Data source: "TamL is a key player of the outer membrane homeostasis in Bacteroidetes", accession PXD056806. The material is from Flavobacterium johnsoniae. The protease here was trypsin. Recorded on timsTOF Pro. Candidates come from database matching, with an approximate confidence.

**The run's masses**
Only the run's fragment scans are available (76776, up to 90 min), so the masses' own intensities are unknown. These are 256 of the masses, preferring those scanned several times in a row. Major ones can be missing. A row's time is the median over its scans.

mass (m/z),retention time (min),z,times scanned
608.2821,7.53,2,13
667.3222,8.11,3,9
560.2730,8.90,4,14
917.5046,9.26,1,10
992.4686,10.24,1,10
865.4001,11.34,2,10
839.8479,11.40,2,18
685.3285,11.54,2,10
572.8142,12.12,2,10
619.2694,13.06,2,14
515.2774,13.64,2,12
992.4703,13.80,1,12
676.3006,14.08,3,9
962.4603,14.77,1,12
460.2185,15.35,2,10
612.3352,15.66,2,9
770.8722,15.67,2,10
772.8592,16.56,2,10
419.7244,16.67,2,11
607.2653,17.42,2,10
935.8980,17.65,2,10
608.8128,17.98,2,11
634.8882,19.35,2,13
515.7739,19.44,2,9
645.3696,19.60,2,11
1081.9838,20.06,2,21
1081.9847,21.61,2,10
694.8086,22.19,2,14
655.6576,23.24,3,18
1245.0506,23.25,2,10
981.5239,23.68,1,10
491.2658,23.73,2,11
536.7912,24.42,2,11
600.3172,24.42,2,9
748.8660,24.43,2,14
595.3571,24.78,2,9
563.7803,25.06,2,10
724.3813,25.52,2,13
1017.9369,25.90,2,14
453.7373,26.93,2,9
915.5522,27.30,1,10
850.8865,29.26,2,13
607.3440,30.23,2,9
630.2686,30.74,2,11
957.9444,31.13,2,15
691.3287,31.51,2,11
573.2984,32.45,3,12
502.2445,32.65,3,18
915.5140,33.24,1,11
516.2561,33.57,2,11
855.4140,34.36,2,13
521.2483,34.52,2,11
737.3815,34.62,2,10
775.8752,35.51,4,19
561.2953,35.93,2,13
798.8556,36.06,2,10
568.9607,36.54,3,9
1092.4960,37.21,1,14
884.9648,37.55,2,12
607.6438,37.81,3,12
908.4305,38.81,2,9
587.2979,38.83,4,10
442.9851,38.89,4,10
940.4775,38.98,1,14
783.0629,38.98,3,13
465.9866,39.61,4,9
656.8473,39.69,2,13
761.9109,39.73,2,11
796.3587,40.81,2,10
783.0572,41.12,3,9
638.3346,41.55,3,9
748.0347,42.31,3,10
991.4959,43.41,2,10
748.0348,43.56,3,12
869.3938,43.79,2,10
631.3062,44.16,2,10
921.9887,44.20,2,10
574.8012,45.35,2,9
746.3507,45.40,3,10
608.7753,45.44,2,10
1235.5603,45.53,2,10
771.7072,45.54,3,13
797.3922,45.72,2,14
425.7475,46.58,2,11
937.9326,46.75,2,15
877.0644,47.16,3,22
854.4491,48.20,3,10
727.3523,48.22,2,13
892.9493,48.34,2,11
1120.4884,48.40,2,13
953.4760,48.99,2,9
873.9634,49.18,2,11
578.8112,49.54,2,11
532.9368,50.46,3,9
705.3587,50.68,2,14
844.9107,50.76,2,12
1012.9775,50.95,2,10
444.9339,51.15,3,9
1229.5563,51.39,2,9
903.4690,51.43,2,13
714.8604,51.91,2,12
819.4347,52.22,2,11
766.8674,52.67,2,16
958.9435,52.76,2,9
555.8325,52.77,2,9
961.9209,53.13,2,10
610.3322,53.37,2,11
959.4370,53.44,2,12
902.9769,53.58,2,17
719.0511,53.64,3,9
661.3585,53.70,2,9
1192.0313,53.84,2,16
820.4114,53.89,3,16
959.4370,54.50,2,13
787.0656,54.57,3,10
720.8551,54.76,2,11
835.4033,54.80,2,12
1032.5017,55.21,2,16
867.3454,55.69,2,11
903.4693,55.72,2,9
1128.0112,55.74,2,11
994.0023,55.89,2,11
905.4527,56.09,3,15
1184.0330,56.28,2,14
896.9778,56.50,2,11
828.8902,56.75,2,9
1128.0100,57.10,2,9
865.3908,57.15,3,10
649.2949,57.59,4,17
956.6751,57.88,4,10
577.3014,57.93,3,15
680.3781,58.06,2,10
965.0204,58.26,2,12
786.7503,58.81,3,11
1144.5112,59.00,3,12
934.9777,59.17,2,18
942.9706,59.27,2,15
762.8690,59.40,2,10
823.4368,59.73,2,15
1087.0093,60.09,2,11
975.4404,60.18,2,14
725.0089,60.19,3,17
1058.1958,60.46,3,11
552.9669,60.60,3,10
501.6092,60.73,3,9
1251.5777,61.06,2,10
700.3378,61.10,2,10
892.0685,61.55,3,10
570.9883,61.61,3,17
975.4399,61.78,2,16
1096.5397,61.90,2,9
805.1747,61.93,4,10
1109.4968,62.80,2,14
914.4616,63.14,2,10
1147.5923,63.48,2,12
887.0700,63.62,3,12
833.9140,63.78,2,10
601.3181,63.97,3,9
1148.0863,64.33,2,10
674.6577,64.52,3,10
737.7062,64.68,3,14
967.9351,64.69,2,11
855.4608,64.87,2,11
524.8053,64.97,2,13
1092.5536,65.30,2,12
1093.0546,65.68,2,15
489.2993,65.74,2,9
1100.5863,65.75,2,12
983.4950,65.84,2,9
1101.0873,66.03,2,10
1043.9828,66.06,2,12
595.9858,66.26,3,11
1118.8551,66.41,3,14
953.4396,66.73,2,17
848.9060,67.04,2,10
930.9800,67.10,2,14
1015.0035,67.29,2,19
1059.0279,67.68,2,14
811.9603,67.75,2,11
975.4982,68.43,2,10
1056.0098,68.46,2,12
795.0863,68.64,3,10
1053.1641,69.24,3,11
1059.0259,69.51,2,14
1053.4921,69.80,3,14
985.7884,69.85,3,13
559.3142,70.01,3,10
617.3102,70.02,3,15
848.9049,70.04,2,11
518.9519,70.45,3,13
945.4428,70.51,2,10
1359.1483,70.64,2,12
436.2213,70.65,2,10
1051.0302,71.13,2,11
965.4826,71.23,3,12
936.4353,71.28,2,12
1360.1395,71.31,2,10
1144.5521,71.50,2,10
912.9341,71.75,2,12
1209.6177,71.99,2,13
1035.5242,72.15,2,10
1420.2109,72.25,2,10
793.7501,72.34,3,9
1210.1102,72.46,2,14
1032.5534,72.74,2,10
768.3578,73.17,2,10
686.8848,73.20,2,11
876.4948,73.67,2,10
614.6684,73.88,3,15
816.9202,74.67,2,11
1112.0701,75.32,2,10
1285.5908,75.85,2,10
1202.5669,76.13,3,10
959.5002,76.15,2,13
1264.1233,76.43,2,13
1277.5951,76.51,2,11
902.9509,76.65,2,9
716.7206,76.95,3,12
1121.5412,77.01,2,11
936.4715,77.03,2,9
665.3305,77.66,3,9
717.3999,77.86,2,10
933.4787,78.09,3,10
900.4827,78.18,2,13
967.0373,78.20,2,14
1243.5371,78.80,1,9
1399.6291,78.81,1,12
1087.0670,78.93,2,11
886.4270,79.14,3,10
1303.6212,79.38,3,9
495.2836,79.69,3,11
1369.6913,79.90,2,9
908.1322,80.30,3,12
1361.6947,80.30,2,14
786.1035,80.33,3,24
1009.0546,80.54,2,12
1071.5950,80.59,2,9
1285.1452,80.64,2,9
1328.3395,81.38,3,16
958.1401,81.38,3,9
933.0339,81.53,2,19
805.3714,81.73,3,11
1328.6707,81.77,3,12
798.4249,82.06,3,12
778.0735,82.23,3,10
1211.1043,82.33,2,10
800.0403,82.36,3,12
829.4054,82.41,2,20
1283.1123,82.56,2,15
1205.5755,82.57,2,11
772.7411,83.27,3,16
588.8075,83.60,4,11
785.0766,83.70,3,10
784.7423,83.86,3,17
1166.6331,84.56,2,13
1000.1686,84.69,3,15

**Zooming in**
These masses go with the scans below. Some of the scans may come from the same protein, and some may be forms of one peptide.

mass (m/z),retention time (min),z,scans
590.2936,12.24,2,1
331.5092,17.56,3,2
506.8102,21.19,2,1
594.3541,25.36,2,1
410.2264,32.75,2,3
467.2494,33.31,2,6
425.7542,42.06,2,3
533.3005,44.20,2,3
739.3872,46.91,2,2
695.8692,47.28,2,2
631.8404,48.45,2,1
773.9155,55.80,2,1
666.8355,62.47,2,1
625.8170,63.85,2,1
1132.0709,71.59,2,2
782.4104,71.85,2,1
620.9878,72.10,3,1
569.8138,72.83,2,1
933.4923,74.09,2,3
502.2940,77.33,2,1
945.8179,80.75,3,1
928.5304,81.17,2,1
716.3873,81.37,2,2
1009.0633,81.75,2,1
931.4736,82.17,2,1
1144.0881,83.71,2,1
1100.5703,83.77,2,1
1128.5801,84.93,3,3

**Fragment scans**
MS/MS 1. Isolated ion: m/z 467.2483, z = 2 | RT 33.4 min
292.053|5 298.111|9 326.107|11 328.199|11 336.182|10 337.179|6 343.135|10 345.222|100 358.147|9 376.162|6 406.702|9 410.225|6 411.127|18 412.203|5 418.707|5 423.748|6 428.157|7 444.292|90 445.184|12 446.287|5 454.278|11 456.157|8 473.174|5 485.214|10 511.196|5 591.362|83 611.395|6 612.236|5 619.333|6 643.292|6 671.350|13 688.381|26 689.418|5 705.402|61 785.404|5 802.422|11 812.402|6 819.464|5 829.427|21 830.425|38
Peak identities:
- 345.222: y_3
- 444.292: y_4
- 591.362: y_5
- 705.402: y_6
- 410.225: y_7^2
- 343.135: b_3
- 328.199: y_3-NH3
- 688.381: y_6-NH3
- 802.422: y_7-NH3
- 326.107: b_3-NH3
- 473.174: b_4-NH3
- 376.162: NNF internal
Peptide: NNNFVGLR
Confidence: confident
From: Transporter (SAMN05444388_102590, A0A1M5JLB0)

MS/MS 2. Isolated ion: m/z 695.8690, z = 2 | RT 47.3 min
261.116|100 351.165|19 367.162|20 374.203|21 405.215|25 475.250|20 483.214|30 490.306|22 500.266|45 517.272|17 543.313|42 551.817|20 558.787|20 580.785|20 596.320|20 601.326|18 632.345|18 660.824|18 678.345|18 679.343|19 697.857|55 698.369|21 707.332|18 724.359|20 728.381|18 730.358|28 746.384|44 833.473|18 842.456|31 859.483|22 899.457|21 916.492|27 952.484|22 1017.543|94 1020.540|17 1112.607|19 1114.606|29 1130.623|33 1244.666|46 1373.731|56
Peak identities:
- 261.116: y_2
- 374.203: y_3
- 475.250: y_4
- 405.215: b_3
- 632.345: b_5
- 746.384: b_6
- 859.483: b_7
- 916.492: b_8
- 1017.543: b_9
- 1130.623: b_10
- 1244.666: b_11
- 728.381: b_6-H2O
- 842.456: b_7-NH3
- 899.457: b_8-NH3
- 500.266: b_9-H2O^2
- 1112.607: b_10-H2O
Peptide: FKEINNLGTINQ
Confidence: confident
From: Transporter (SAMN05444388_102590, A0A1M5JLB0)

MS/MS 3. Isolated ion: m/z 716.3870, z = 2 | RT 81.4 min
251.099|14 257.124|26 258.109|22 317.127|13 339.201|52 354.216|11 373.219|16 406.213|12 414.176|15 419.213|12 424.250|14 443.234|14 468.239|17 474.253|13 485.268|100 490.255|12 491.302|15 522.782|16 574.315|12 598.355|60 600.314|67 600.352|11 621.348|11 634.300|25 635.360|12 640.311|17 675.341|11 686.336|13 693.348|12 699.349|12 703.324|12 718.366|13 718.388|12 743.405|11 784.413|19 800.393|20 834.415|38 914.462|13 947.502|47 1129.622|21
Peak identities:
- 485.268: y_4
- 598.355: y_5
- 914.462: y_8
- 834.415: b_8
- 947.502: b_9
- 257.124: y_2-H2O
- 258.109: y_2-NH3
- 468.239: y_4-NH3
- 317.127: NAM internal
- 339.201: PIQ internal
Peptide: FSIGINAMLPIQQ
Confidence: fairly confident
From: Transporter (SAMN05444388_102590, A0A1M5JLB0)

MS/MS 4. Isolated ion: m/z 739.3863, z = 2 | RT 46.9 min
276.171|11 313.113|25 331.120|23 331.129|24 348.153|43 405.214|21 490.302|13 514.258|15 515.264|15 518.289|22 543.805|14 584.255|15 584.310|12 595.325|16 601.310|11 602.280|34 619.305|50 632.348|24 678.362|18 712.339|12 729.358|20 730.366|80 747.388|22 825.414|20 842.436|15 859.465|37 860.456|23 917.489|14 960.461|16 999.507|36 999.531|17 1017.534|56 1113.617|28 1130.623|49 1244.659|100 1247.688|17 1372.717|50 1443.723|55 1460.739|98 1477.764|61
Relative to scan 2, the neutral mass is about 87.03 Da heavier. Recurring here: scan 2's b_3, b_5, b_7, b_9, b_10 and b_11. Moved by the same mass: that scan's y_2 to 348.153 (y_3 here).
Peak identities:
- 348.153: y_3
- 619.305: y_6
- 960.461: y_9
- 276.171: b_2
- 405.214: b_3
- 518.289: b_4
- 632.348: b_5
- 859.465: b_7
- 1017.534: b_9
- 1130.623: b_10
- 1244.659: b_11
- 1372.717: b_12
- 331.129: y_3-NH3
- 602.280: y_6-NH3
- 729.358: b_6-NH3
- 842.436: b_7-NH3
- 999.531: b_9-H2O
- 678.362: b_12-NH3^2
- 490.302: a_4
- 730.366: precursor-H2O^2
- 1477.764: precursor
Peptide: FKEINNLGTINQS
Confidence: confident
From: Transporter (SAMN05444388_102590, A0A1M5JLB0)

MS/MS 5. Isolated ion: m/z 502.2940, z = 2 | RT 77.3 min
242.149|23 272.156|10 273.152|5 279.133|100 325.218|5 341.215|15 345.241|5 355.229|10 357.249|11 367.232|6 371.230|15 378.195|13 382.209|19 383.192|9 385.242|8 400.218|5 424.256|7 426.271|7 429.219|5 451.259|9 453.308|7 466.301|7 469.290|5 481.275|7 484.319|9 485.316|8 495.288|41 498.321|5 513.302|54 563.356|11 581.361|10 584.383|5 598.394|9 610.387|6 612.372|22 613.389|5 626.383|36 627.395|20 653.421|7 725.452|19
Peak identities:
- 279.133: y_2
- 378.195: y_3
- 242.149: b_2
- 355.229: b_3
- 513.302: b_5
- 626.383: b_6
- 725.452: b_7
- 424.256: b_4-H2O
- 495.288: b_5-H2O
- 598.394: a_6
- 371.230: SALV internal
- 385.242: ISAL internal
- 400.218: QISA internal
Peptide: IQISALVPY
Confidence: confident
From: Transporter (SAMN05444388_102590, A0A1M5JLB0)

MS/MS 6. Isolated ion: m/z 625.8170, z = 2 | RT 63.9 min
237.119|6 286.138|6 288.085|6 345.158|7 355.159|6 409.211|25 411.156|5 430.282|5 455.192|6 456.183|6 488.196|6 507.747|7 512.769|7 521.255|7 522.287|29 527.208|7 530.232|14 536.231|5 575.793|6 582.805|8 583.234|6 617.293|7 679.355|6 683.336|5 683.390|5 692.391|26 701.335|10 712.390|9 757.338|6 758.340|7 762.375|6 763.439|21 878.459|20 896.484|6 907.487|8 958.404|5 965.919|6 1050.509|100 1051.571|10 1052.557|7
Peak identities:
- 409.211: y_3
- 522.287: y_4
- 692.391: y_6
- 763.439: y_7
- 878.459: y_8
- 1050.509: y_10
- 488.196: b_5
- 355.159: b_4-H2O
- 617.293: precursor-NH3^2
- 286.138: IGD internal
Peptide: SIGDDAAVLDFK
Confidence: confident
From: Thiamine-monophosphate kinase (thiL, A5FLT7)

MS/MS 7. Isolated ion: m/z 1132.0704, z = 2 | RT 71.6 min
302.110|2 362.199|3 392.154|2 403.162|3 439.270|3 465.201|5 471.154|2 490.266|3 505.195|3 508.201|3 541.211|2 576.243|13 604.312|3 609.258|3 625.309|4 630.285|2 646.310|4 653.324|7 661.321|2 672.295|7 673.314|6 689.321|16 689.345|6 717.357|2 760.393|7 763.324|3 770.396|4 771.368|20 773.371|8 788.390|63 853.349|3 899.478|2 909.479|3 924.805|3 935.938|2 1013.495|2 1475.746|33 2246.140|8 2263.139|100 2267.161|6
Peak identities:
- 362.199: y_3
- 490.266: y_4
- 653.324: y_5
- 1475.746: y_14
- 576.243: b_5
- 689.321: b_6
- 788.390: b_7
- 1013.495: b_9
- 899.478: y_17-H2O^2
- 672.295: b_6-NH3
- 770.396: b_7-H2O
- 771.368: b_7-NH3
- 760.393: a_7
- 2263.139: precursor
Peptide: ANDFQIVPQAGLAGEVYQTNK
Confidence: fairly confident
From: Transporter (SAMN05444388_102590, A0A1M5JLB0)

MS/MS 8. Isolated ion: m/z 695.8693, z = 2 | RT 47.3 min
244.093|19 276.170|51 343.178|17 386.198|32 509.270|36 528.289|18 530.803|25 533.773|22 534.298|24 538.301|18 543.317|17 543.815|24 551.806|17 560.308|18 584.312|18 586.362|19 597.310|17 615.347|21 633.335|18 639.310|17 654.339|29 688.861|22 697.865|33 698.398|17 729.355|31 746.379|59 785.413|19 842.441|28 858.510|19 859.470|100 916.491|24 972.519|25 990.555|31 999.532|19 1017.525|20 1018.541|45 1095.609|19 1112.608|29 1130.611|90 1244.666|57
Same precursor as scan 2 and at about the same time. Recurring here: scan 2's b_6, b_7, b_8, b_9, b_10 and b_11.
Peak identities:
- 276.170: b_2
- 746.379: b_6
- 859.470: b_7
- 916.491: b_8
- 1017.525: b_9
- 509.270: b_9^2
- 1130.611: b_10
- 1244.666: b_11
- 244.093: y_2-NH3
- 729.355: b_6-NH3
- 842.441: b_7-NH3
- 999.532: b_9-H2O
- 1112.608: b_10-H2O
Peptide: FKEINNLGTINQ
Confidence: confident
From: Transporter (SAMN05444388_102590, A0A1M5JLB0)

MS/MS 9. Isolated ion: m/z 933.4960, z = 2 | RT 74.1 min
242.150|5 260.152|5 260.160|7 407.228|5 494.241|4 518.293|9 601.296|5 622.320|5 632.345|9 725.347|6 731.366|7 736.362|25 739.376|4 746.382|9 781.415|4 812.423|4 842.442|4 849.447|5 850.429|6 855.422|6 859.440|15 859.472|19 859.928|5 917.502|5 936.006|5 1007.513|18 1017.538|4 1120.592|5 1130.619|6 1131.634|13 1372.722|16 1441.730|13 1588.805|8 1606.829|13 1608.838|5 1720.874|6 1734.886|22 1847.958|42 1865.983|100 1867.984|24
Relative to scan 4, this peptide measures about 388.22 Da heavier. The peaks in common include that scan's b_4, b_5, b_7, b_9, b_10 and b_12. Shifted by that mass: scan 4's y_3 to 736.362 (y_6 here), y_6 to 1007.513 (y_9 here).
Peak identities:
- 260.160: y_2
- 407.228: y_3
- 622.320: y_5
- 736.362: y_6
- 849.447: y_7
- 1007.513: y_9
- 1120.592: y_10
- 518.293: b_4
- 632.345: b_5
- 746.382: b_6
- 859.472: b_7
- 1017.538: b_9
- 1130.619: b_10
- 1372.722: b_12
- 1606.829: b_14
- 1734.886: b_15
- 242.150: y_2-H2O
- 842.442: b_7-NH3
- 1441.730: b_13-H2O
- 1588.805: b_14-H2O
- 859.440: b_15-NH3^2
- 1865.983: precursor
Peptide: FKEINNLGTINQSFQL
Confidence: confident
From: Transporter (SAMN05444388_102590, A0A1M5JLB0)

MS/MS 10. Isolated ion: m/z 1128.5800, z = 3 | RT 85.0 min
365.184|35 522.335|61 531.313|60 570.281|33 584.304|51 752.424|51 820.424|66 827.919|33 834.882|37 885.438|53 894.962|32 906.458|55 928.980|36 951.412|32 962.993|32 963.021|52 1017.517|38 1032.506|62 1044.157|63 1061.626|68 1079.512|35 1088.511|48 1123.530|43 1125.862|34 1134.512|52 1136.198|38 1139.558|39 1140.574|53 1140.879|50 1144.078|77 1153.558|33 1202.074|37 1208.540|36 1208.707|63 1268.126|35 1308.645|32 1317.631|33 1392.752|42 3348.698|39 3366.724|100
Peak identities:
- 522.335: y_4
- 752.424: y_6
- 1061.626: y_9
- 531.313: y_9^2
- 1208.707: y_10
- 906.458: y_16^2
- 962.993: y_17^2
- 1144.078: y_20^2
- 584.304: b_5
Peptide: EINNLGTINQSFQLGTGSWDFPLVTEYVIK
Confidence: fairly confident
From: Transporter (SAMN05444388_102590, A0A1M5JLB0)

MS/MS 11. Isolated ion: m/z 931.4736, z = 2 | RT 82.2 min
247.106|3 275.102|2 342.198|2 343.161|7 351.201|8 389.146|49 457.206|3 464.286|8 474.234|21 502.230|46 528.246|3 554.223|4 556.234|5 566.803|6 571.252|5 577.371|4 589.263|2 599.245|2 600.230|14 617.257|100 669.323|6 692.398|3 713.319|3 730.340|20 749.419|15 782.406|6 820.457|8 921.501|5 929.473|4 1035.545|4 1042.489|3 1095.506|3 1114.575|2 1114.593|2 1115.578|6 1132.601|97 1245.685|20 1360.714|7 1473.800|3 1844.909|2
Peak identities:
- 351.201: y_3
- 464.286: y_4
- 577.371: y_5
- 692.398: y_6
- 749.419: y_7
- 820.457: y_8
- 921.501: y_9
- 1035.545: y_10
- 1132.601: y_11
- 566.803: y_11^2
- 1245.685: y_12
- 1360.714: y_13
- 1473.800: y_14
- 275.102: b_2
- 389.146: b_3
- 502.230: b_4
- 617.257: b_5
- 730.340: b_6
- 1042.489: b_9
- 1114.593: y_11-H2O
- 1115.578: y_11-NH3
- 599.245: b_5-H2O
- 600.230: b_5-NH3
- 713.319: b_6-NH3
- 1095.506: b_10-H2O
- 247.106: a_2
- 474.234: a_4
- 589.263: a_5
- 343.161: NLD internal
- 556.234: PNTAGD internal
Peptide: [Gln->pyro-Glu]-QYNLDLPNTAGDILFGK
Confidence: confident
From: Transporter (SAMN05444388_102590, A0A1M5JLB0)

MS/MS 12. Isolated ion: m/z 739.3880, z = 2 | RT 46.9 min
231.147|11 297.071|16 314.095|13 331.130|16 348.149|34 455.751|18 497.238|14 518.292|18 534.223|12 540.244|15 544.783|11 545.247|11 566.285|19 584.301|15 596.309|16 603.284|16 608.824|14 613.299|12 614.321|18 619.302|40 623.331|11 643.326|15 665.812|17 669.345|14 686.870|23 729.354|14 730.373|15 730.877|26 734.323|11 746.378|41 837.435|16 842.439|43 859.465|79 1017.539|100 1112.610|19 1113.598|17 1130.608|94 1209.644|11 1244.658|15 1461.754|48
The same precursor as scan 4 and at about the same time. Recurring here: that scan's b_4, b_7, b_9, b_10, b_11, y_3 and y_6.
Peak identities:
- 348.149: y_3
- 619.302: y_6
- 518.292: b_4
- 746.378: b_6
- 859.465: b_7
- 1017.539: b_9
- 1130.608: b_10
- 1244.658: b_11
- 686.870: b_12^2
- 331.130: y_3-NH3
- 545.247: y_5-NH3
- 614.321: b_5-H2O
- 729.354: b_6-NH3
- 842.439: b_7-NH3
- 1112.610: b_10-H2O
- 1113.598: b_10-NH3
- 730.373: precursor-H2O^2
- 730.877: precursor-NH3^2
Peptide: FKEINNLGTINQS
Confidence: confident
From: Transporter (SAMN05444388_102590, A0A1M5JLB0)

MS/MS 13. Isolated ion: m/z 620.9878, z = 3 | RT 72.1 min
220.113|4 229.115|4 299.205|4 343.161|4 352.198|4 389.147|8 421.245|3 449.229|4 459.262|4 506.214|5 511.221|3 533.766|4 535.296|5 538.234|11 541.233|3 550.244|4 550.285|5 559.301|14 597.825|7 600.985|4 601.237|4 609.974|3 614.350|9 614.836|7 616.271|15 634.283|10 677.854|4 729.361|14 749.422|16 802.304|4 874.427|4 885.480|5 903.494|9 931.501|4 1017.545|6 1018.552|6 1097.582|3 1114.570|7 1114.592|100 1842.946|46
Peak identities:
- 749.422: y_7
- 903.494: y_9
- 1017.545: y_10
- 1114.592: y_11
- 614.350: y_12^2
- 634.283: b_5
- 885.480: y_9-H2O
- 1097.582: y_11-NH3
- 389.147: b_3-NH3
- 616.271: b_5-H2O
- 729.361: b_6-H2O
- 343.161: NLD internal
- 1018.552: y_10 13C
Peptide: QYNLDLPNT[Dehydrated]AGDILFGK
Confidence: tentative
From: Transporter (SAMN05444388_102590, A0A1M5JLB0), if the peptide is right

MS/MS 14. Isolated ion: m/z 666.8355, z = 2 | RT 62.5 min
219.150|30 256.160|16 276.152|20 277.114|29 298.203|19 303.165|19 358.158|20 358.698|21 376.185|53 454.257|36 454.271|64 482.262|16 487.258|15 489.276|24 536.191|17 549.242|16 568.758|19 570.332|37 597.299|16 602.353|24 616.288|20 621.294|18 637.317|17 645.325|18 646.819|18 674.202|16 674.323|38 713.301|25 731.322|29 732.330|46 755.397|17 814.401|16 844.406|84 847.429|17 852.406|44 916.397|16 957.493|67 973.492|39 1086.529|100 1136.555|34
Peak identities:
- 276.152: y_2
- 487.258: y_4
- 616.288: y_5
- 731.322: y_6
- 844.406: y_7
- 957.493: y_8
- 1086.529: y_9
- 376.185: b_3
- 489.276: b_4
- 602.353: b_5
- 713.301: y_6-H2O
- 219.150: a_2
- 358.158: LDE internal
Peptide: VFELLDENPEK
Confidence: confident
From: ABC transporter, permease/ATP-binding protein (SAMN05444388_11538, A0A1M6TKT4)

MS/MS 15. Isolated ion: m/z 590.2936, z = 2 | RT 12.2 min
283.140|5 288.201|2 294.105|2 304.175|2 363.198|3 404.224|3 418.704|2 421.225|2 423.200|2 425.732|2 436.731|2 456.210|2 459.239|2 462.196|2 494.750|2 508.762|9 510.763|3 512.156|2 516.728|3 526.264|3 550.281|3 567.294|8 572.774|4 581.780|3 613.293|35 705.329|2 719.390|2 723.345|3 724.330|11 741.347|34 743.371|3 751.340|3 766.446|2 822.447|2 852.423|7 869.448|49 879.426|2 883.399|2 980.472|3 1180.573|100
Peak identities:
- 363.198: y_3
- 526.264: y_4
- 613.293: y_5
- 741.347: y_6
- 869.448: y_7
- 508.762: y_8^2
- 567.294: b_4
- 723.345: y_6-H2O
- 724.330: y_6-NH3
- 852.423: y_7-NH3
- 421.225: b_3-H2O
- 283.140: a_2
- 581.780: precursor-NH3^2
Peptide: YFKQSYTSR
Confidence: confident
From: Transporter (SAMN05444388_102590, A0A1M5JLB0)

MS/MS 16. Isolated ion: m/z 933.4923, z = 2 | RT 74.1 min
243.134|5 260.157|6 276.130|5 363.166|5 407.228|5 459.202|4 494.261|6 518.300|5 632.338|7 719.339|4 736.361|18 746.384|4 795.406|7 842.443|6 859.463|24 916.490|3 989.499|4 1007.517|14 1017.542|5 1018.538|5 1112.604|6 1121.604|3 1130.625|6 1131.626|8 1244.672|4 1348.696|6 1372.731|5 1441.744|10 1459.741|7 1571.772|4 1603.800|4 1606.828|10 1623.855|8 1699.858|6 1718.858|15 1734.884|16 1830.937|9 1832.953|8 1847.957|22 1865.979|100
Same precursor as scan 9 and at about the same time. Recurring here: scan 9's b_10, b_12, b_14, b_15, y_2, y_3, y_6 and y_9.
Peak identities:
- 260.157: y_2
- 407.228: y_3
- 494.261: y_4
- 736.361: y_6
- 1007.517: y_9
- 1348.696: y_12
- 518.300: b_4
- 632.338: b_5
- 746.384: b_6
- 859.463: b_7
- 916.490: b_8
- 1017.542: b_9
- 1130.625: b_10
- 1244.672: b_11
- 1372.731: b_12
- 1459.741: b_13
- 1606.828: b_14
- 1734.884: b_15
- 243.134: y_2-NH3
- 719.339: y_6-NH3
- 989.499: y_9-H2O
- 842.443: b_7-NH3
- 1112.604: b_10-H2O
- 1441.744: b_13-H2O
- 795.406: b_14-NH3^2
- 1865.979: precursor
- 363.166: QSF internal
- 1018.538: b_9 13C
- 1131.626: b_10 13C
Peptide: FKEINNLGTINQSFQL
Confidence: confident
From: Transporter (SAMN05444388_102590, A0A1M5JLB0)

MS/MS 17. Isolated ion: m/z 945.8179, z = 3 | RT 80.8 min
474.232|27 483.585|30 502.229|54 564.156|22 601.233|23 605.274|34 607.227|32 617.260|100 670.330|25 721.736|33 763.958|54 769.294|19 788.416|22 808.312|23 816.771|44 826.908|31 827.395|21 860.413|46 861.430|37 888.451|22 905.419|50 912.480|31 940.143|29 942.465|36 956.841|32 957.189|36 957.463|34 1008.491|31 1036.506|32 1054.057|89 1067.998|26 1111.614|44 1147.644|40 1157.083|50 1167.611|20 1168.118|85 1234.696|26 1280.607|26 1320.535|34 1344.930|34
Peak identities:
- 788.416: y_7
- 1167.611: y_22^2
- 502.229: b_4
- 617.260: b_5
- 827.395: b_7
- 474.232: a_4
- 940.143: precursor-NH3^3
Peptide: [Gln->pyro-Glu]-QYNLDLPNTAGDILFGKFGIEAGKDR
Confidence: tentative
From: Transporter (SAMN05444388_102590, A0A1M5JLB0), if the peptide is right

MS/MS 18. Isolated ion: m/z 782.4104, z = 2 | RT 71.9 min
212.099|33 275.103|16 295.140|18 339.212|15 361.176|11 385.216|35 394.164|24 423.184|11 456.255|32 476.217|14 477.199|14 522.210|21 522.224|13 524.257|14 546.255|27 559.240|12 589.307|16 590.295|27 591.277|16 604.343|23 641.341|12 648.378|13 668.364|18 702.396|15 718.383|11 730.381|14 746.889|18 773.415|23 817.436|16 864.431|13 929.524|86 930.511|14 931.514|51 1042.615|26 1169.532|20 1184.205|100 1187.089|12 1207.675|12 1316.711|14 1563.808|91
Peak identities:
- 385.216: y_3
- 456.255: y_4
- 702.396: y_6
- 929.524: y_8
- 1042.615: y_9
- 718.383: y_12^2
- 746.889: y_13^2
- 522.224: b_5
- 1316.711: y_11-H2O
- 212.099: b_3-H2O
- 730.381: b_7-H2O
- 773.415: precursor-H2O^2
- 394.164: TEY internal
Peptide: AGTEYLLNVFAHTK
Confidence: confident
From: Beta-galactosidase (Fjoh_3118, A5FF80)

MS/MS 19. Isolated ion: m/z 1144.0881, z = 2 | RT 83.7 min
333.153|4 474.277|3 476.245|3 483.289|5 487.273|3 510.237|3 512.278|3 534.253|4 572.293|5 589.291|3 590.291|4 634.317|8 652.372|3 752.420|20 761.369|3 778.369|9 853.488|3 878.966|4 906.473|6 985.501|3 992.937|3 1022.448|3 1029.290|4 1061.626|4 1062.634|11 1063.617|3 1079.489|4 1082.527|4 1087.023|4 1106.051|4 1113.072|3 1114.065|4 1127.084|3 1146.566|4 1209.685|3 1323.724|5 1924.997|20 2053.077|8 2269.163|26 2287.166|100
Against scan 10, the neutral mass is about 1096.56 Da lighter. The peaks in common include scan 10's y_6, y_9 and y_16^2.
Peak identities:
- 752.420: y_6
- 1061.626: y_9
- 1323.724: y_11
- 906.473: y_16^2
- 1924.997: y_17
- 2053.077: y_18
- 476.245: b_4
- 634.317: b_6
- 778.369: b_8
- 1079.489: b_10
- 2287.166: precursor
Peptide: SFQLGTGSWDFPLVTEYVIK
Confidence: fairly confident
From: Transporter (SAMN05444388_102590, A0A1M5JLB0)

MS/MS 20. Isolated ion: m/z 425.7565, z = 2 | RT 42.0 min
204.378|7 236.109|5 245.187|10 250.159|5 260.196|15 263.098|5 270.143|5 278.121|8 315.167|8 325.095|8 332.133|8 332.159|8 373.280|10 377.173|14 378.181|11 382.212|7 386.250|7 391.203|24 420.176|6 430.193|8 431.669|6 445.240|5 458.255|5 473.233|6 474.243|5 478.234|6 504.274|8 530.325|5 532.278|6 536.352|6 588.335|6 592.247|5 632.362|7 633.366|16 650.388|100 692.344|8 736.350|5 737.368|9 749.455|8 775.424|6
Peak identities:
- 260.196: y_2
- 373.280: y_3
- 536.352: y_4
- 650.388: y_5
- 749.455: y_6
- 315.167: b_3
- 478.234: b_4
- 633.366: y_5-NH3
Peptide: TVNYILK
Confidence: confident
From: Transporter (SAMN05444388_102590, A0A1M5JLB0)

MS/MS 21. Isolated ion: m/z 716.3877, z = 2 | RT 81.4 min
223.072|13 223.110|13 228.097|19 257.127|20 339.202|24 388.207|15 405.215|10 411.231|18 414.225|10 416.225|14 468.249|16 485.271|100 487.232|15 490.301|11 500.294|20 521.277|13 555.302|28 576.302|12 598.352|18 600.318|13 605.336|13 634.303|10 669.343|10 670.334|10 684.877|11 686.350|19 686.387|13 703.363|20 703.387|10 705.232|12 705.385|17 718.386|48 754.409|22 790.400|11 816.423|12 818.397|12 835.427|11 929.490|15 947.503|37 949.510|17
The same precursor as scan 3 and at about the same time. Shared peaks include that scan's b_9, y_4 and y_5.
Peak identities:
- 485.271: y_4
- 598.352: y_5
- 405.215: b_4
- 703.387: b_7
- 947.503: b_9
- 257.127: y_2-H2O
- 468.249: y_4-NH3
- 500.294: b_5-H2O
- 686.350: b_7-NH3
- 816.423: b_8-H2O
- 929.490: b_9-H2O
- 339.202: PIQ internal
Peptide: FSIGINAMLPIQQ
Confidence: fairly confident
From: Transporter (SAMN05444388_102590, A0A1M5JLB0)

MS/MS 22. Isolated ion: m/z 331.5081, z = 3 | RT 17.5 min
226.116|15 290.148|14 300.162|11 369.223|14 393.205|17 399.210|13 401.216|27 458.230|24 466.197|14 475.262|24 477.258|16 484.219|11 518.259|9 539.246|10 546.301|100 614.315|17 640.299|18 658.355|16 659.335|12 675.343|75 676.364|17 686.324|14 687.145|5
Peak identities:
- 290.148: y_2
- 475.262: y_4
- 546.301: y_5
- 675.343: y_6
- 518.259: b_5
- 401.216: y_3-NH3
Peptide: FGIEAGKDR
Confidence: fairly confident
From: Transporter (SAMN05444388_102590, A0A1M5JLB0)

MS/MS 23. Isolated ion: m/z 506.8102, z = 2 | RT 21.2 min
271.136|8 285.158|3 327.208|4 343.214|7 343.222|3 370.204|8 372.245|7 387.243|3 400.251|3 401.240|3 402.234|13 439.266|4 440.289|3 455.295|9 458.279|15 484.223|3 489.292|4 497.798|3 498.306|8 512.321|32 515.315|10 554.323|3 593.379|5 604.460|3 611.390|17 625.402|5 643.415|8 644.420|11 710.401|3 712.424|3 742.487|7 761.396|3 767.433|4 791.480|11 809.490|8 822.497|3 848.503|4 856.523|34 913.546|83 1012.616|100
Peak identities:
- 402.234: y_4
- 515.315: y_5
- 643.415: y_6
- 742.487: y_7
- 400.251: y_8^2
- 856.523: y_9
- 913.546: y_10
- 271.136: b_4
- 370.204: b_5
- 498.306: b_6
- 611.390: b_7
- 809.490: b_9
- 625.402: y_6-H2O
- 593.379: b_7-H2O
- 791.480: b_9-H2O
- 848.503: b_10-H2O
- 497.798: precursor-H2O^2
- 1012.616: precursor
- 440.289: KIPT internal
Peptide: VGGGVKIPTGK
Confidence: confident
From: Transporter (SAMN05444388_102590, A0A1M5JLB0)

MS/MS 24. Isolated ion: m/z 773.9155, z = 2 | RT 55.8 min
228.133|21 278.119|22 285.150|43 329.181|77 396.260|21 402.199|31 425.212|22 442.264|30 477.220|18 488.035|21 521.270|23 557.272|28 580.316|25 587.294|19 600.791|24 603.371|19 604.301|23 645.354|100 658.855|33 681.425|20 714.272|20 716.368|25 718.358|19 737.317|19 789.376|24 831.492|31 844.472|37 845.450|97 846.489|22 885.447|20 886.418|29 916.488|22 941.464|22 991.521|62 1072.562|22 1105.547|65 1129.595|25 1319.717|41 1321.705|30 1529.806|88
Peak identities:
- 645.354: y_6
- 991.521: y_9
- 1105.547: y_10
- 228.133: b_2
- 329.181: b_3
- 442.264: b_4
- 1129.595: b_10
- 885.447: b_8-NH3
- 402.199: NISS internal
Peptide: VQTINFAQNISSPK
Confidence: fairly confident
From: Beta-galactosidase (Fjoh_3118, A5FF80)

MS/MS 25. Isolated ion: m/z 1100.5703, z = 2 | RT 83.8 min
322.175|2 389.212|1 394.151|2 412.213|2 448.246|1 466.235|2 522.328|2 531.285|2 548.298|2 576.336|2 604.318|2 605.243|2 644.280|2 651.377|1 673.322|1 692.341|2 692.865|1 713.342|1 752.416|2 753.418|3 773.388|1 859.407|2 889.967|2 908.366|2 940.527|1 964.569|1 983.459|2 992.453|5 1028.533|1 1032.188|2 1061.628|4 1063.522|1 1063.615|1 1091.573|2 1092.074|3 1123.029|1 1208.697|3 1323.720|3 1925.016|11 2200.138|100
Against scan 19, this peptide measures about 87.04 Da lighter. The peaks in common include that scan's y_6, y_9, y_11 and y_17. Moved by the same mass: scan 19's b_4 to 389.212 (b_3 here), b_10 to 992.453 (b_9 here).
Peak identities:
- 522.328: y_4
- 651.377: y_5
- 752.416: y_6
- 964.569: y_8
- 1061.628: y_9
- 1208.697: y_10
- 1323.720: y_11
- 1925.016: y_17
- 389.212: b_3
- 604.318: b_6
- 992.453: b_9
- 673.322: b_7-H2O
- 859.407: b_8-H2O
- 1091.573: precursor-H2O^2
- 1092.074: precursor-NH3^2
- 2200.138: precursor
Peptide: FQLGTGSWDFPLVTEYVIK
Confidence: confident
From: Transporter (SAMN05444388_102590, A0A1M5JLB0)

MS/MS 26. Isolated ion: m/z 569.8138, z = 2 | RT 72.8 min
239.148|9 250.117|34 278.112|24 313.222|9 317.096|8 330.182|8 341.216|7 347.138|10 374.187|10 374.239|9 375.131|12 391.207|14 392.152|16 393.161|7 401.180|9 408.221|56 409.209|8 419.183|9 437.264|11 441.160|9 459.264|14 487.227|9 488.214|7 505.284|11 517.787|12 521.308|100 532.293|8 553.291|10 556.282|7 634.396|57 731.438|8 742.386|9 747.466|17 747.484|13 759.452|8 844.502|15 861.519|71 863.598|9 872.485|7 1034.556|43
Peak identities:
- 408.221: y_3
- 521.308: y_4
- 861.519: y_7
- 278.112: b_2
- 844.502: y_7-NH3
- 250.117: a_2
- 341.216: QLV internal
Peptide: YNQLVLNFK
Confidence: leaning
Runners-up: YNQVLLNFK, doubtful
From: Candidate alpha-glycosidase Glycoside hydrolase family 97 (Fjoh_4959, A5FA11), if the peptide is right

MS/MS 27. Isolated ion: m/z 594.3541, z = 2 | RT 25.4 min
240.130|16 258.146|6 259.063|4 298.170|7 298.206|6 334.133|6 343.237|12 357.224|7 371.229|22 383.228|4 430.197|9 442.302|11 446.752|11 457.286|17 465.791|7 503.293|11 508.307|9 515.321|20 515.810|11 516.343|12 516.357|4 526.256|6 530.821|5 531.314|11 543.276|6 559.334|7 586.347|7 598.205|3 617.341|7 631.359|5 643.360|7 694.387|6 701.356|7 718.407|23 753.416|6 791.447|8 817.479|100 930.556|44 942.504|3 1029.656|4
Peak identities:
- 516.357: y_4
- 718.407: y_6
- 817.479: y_7
- 930.556: y_8
- 465.791: y_8^2
- 515.321: y_9^2
- 258.146: b_3
- 371.229: b_4
- 240.130: b_3-H2O
- 343.237: a_4
- 430.197: VSDQ internal
Peptide: ASVIVSDQLKK
Confidence: confident
From: Ppx/GppA phosphatase family protein (SAMN05444388_10119, A0A1M5FMY7)

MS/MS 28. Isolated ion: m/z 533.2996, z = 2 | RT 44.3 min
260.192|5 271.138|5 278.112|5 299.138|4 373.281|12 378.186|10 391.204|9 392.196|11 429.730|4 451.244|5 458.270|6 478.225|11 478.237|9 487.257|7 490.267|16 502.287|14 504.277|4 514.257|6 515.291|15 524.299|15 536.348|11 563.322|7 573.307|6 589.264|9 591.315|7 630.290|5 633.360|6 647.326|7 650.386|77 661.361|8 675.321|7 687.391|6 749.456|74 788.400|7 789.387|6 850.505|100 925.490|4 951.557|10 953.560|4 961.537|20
Compared with scan 20, this peptide measures about 215.09 Da heavier. Recurring here: that scan's y_3, y_4, y_5 and y_6.
Peak identities:
- 373.281: y_3
- 536.348: y_4
- 650.386: y_5
- 749.456: y_6
- 850.505: y_7
- 951.557: y_8
- 633.360: y_5-NH3
- 299.138: b_3-H2O
- 675.321: b_6-H2O
- 788.400: b_7-H2O
- 789.387: b_7-NH3
- 524.299: precursor-H2O^2
- 278.112: NY internal
- 490.267: VNYI internal
Peptide: NTTVNYILK
Confidence: confident
From: Transporter (SAMN05444388_102590, A0A1M5JLB0)

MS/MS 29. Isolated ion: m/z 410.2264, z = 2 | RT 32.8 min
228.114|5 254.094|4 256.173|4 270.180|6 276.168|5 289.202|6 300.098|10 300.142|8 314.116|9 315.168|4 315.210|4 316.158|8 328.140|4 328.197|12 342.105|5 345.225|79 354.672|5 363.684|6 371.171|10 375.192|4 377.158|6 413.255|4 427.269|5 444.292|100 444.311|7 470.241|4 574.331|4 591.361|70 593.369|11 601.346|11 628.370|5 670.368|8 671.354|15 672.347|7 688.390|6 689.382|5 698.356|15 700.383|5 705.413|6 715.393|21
Compared with scan 1, the neutral mass is about 114.04 Da lighter. Recurring here: that scan's y_3, y_4, y_5 and y_6.
Peak identities:
- 345.225: y_3
- 444.292: y_4
- 591.361: y_5
- 705.413: y_6
- 328.197: y_3-NH3
- 427.269: y_4-NH3
- 574.331: y_5-NH3
- 688.390: y_6-NH3
- 270.180: VGL internal
Peptide: NNFVGLR
Confidence: confident
From: Transporter (SAMN05444388_102590, A0A1M5JLB0)

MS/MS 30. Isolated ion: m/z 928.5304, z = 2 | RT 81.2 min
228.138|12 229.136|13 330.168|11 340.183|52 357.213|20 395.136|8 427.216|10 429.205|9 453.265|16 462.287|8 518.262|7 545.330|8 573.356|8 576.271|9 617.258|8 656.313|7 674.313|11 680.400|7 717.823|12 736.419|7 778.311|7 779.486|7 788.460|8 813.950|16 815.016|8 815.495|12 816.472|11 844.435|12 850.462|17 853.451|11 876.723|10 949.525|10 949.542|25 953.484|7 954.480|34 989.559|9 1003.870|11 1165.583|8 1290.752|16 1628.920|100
Peak identities:
- 850.462: y_7
- 949.542: y_8
- 1628.920: y_14
- 228.138: b_2
- 680.400: b_6
- 989.559: b_9-NH3
Peptide: NIPIEINLVSNEFILK
Confidence: fairly confident
From: adenosine deaminase (Fjoh_3493, A5FE69)

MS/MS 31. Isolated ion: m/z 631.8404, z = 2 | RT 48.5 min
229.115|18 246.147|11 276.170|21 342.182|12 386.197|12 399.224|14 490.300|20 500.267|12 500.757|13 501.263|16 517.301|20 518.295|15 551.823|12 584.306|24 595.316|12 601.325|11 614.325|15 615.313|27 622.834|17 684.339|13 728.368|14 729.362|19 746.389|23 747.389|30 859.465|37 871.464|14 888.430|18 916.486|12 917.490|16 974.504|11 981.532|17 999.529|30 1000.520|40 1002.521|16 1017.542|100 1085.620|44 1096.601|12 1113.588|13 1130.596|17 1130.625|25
Relative to scan 2, the neutral mass is about 128.06 Da lighter. The peaks in common include scan 2's b_6, b_7, b_8, b_9 and b_10. Moved by the same mass: that scan's y_3 to 246.147 (y_2 here).
Peak identities:
- 246.147: y_2
- 517.301: y_5
- 276.170: b_2
- 518.295: b_4
- 746.389: b_6
- 859.465: b_7
- 916.486: b_8
- 1017.542: b_9
- 1130.625: b_10
- 229.115: y_2-NH3
- 386.197: y_4-H2O
- 500.267: y_5-NH3
- 501.263: b_4-NH3
- 614.325: b_5-H2O
- 615.313: b_5-NH3
- 728.368: b_6-H2O
- 729.362: b_6-NH3
- 999.529: b_9-H2O
- 1000.520: b_9-NH3
- 500.757: b_9-NH3^2
- 1113.588: b_10-NH3
- 622.834: precursor-H2O^2
- 342.182: INN internal
Peptide: FKEINNLGTIN
Confidence: confident
From: Transporter (SAMN05444388_102590, A0A1M5JLB0)

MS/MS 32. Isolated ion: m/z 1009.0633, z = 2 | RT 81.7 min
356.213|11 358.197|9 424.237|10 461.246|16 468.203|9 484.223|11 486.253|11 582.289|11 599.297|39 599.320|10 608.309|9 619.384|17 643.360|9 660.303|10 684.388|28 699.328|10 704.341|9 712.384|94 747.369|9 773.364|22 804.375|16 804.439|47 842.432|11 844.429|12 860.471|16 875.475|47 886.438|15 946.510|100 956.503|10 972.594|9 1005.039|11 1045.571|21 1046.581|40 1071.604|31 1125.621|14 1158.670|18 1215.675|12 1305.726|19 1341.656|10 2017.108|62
Peak identities:
- 461.246: y_4
- 608.309: y_5
- 804.439: y_7
- 875.475: y_8
- 946.510: y_9
- 1045.571: y_10
- 1158.670: y_11
- 1305.726: y_12
- 356.213: b_3
- 599.297: b_5
- 712.384: b_6
- 1071.604: b_9
- 842.432: b_7-NH3
- 1125.621: b_10-NH3
- 684.388: a_6
- 2017.108: precursor
Peptide: ILEENIFIVAAPVFQSAR
Confidence: confident
From: Ppx/GppA phosphatase family protein (SAMN05444388_10119, A0A1M5FMY7)

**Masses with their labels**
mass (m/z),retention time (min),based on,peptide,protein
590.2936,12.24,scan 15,YFKQSYTSR,Transporter (A0A1M5JLB0)
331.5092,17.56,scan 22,FGIEAGKDR,Transporter (A0A1M5JLB0)
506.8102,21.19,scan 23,VGGGVKIPTGK,Transporter (A0A1M5JLB0)
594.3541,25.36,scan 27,ASVIVSDQLKK,Ppx/GppA phosphatase family protein (A0A1M5FMY7)
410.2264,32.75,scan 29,NNFVGLR,Transporter (A0A1M5JLB0)
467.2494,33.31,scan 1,NNNFVGLR,Transporter (A0A1M5JLB0)
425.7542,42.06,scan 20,TVNYILK,Transporter (A0A1M5JLB0)
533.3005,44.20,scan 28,NTTVNYILK,Transporter (A0A1M5JLB0)
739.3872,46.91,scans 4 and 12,FKEINNLGTINQS,Transporter (A0A1M5JLB0)
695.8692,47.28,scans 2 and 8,FKEINNLGTINQ,Transporter (A0A1M5JLB0)
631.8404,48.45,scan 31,FKEINNLGTIN,Transporter (A0A1M5JLB0)
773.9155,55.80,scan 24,VQTINFAQNISSPK,Beta-galactosidase (A5FF80)
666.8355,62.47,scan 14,VFELLDENPEK,"ABC transporter, permease/ATP-binding protein (A0A1M6TKT4)"
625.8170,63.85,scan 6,SIGDDAAVLDFK,thiL
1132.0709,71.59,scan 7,ANDFQIVPQAGLAGEVYQTNK,Transporter (A0A1M5JLB0)
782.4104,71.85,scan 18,AGTEYLLNVFAHTK,Beta-galactosidase (A5FF80)
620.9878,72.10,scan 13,QYNLDLPNT[Dehydrated]AGDILFGK (only a guess),"Transporter (A0A1M5JLB0), if the peptide is right"
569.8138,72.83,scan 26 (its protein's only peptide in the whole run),YNQLVLNFK (uncertain),"Candidate alpha-glycosidase Glycoside hydrolase family 97 (A5FA11), if the peptide is right (rests on one peptide)"
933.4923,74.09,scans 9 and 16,FKEINNLGTINQSFQL,Transporter (A0A1M5JLB0)
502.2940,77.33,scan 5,IQISALVPY,Transporter (A0A1M5JLB0)
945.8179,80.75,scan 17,[Gln->pyro-Glu]-QYNLDLPNTAGDILFGKFGIEAGKDR (uncertain),"Transporter (A0A1M5JLB0), if the peptide is right"
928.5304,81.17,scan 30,NIPIEINLVSNEFILK,adenosine deaminase (A5FE69)
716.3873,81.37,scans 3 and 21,FSIGINAMLPIQQ,Transporter (A0A1M5JLB0)
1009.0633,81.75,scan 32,ILEENIFIVAAPVFQSAR,Ppx/GppA phosphatase family protein (A0A1M5FMY7)
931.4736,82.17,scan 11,[Gln->pyro-Glu]-QYNLDLPNTAGDILFGK,Transporter (A0A1M5JLB0)
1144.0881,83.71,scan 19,SFQLGTGSWDFPLVTEYVIK,Transporter (A0A1M5JLB0)
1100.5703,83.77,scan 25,FQLGTGSWDFPLVTEYVIK,Transporter (A0A1M5JLB0)
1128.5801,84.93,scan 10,EINNLGTINQSFQLGTGSWDFPLVTEYVIK,Transporter (A0A1M5JLB0)

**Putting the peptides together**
- Scans 1, 2, 3, 4, 5, 7, 8, 9, 10, 11, 12, 15, 16, 19, 20, 21, 22, 23, 25, 28, 29 and 31: 18 peptides of Transporter (SAMN05444388_102590, A0A1M5JLB0). These scans cover residues 60-76, 105-113, 157-199, 206-214 and 239-298 of its 319 residues. Scans 13 and 17 may belong here too.
- Scans 18 and 24: 2 peptides of Beta-galactosidase (Fjoh_3118, A5FF80). These scans cover residues 302-315 and 710-723 of its 1043 residues.
- Scans 27 and 32: 2 peptides of Ppx/GppA phosphatase family protein (SAMN05444388_10119, A0A1M5FMY7). These scans cover residues 85-95 and 102-119 of its 364 residues.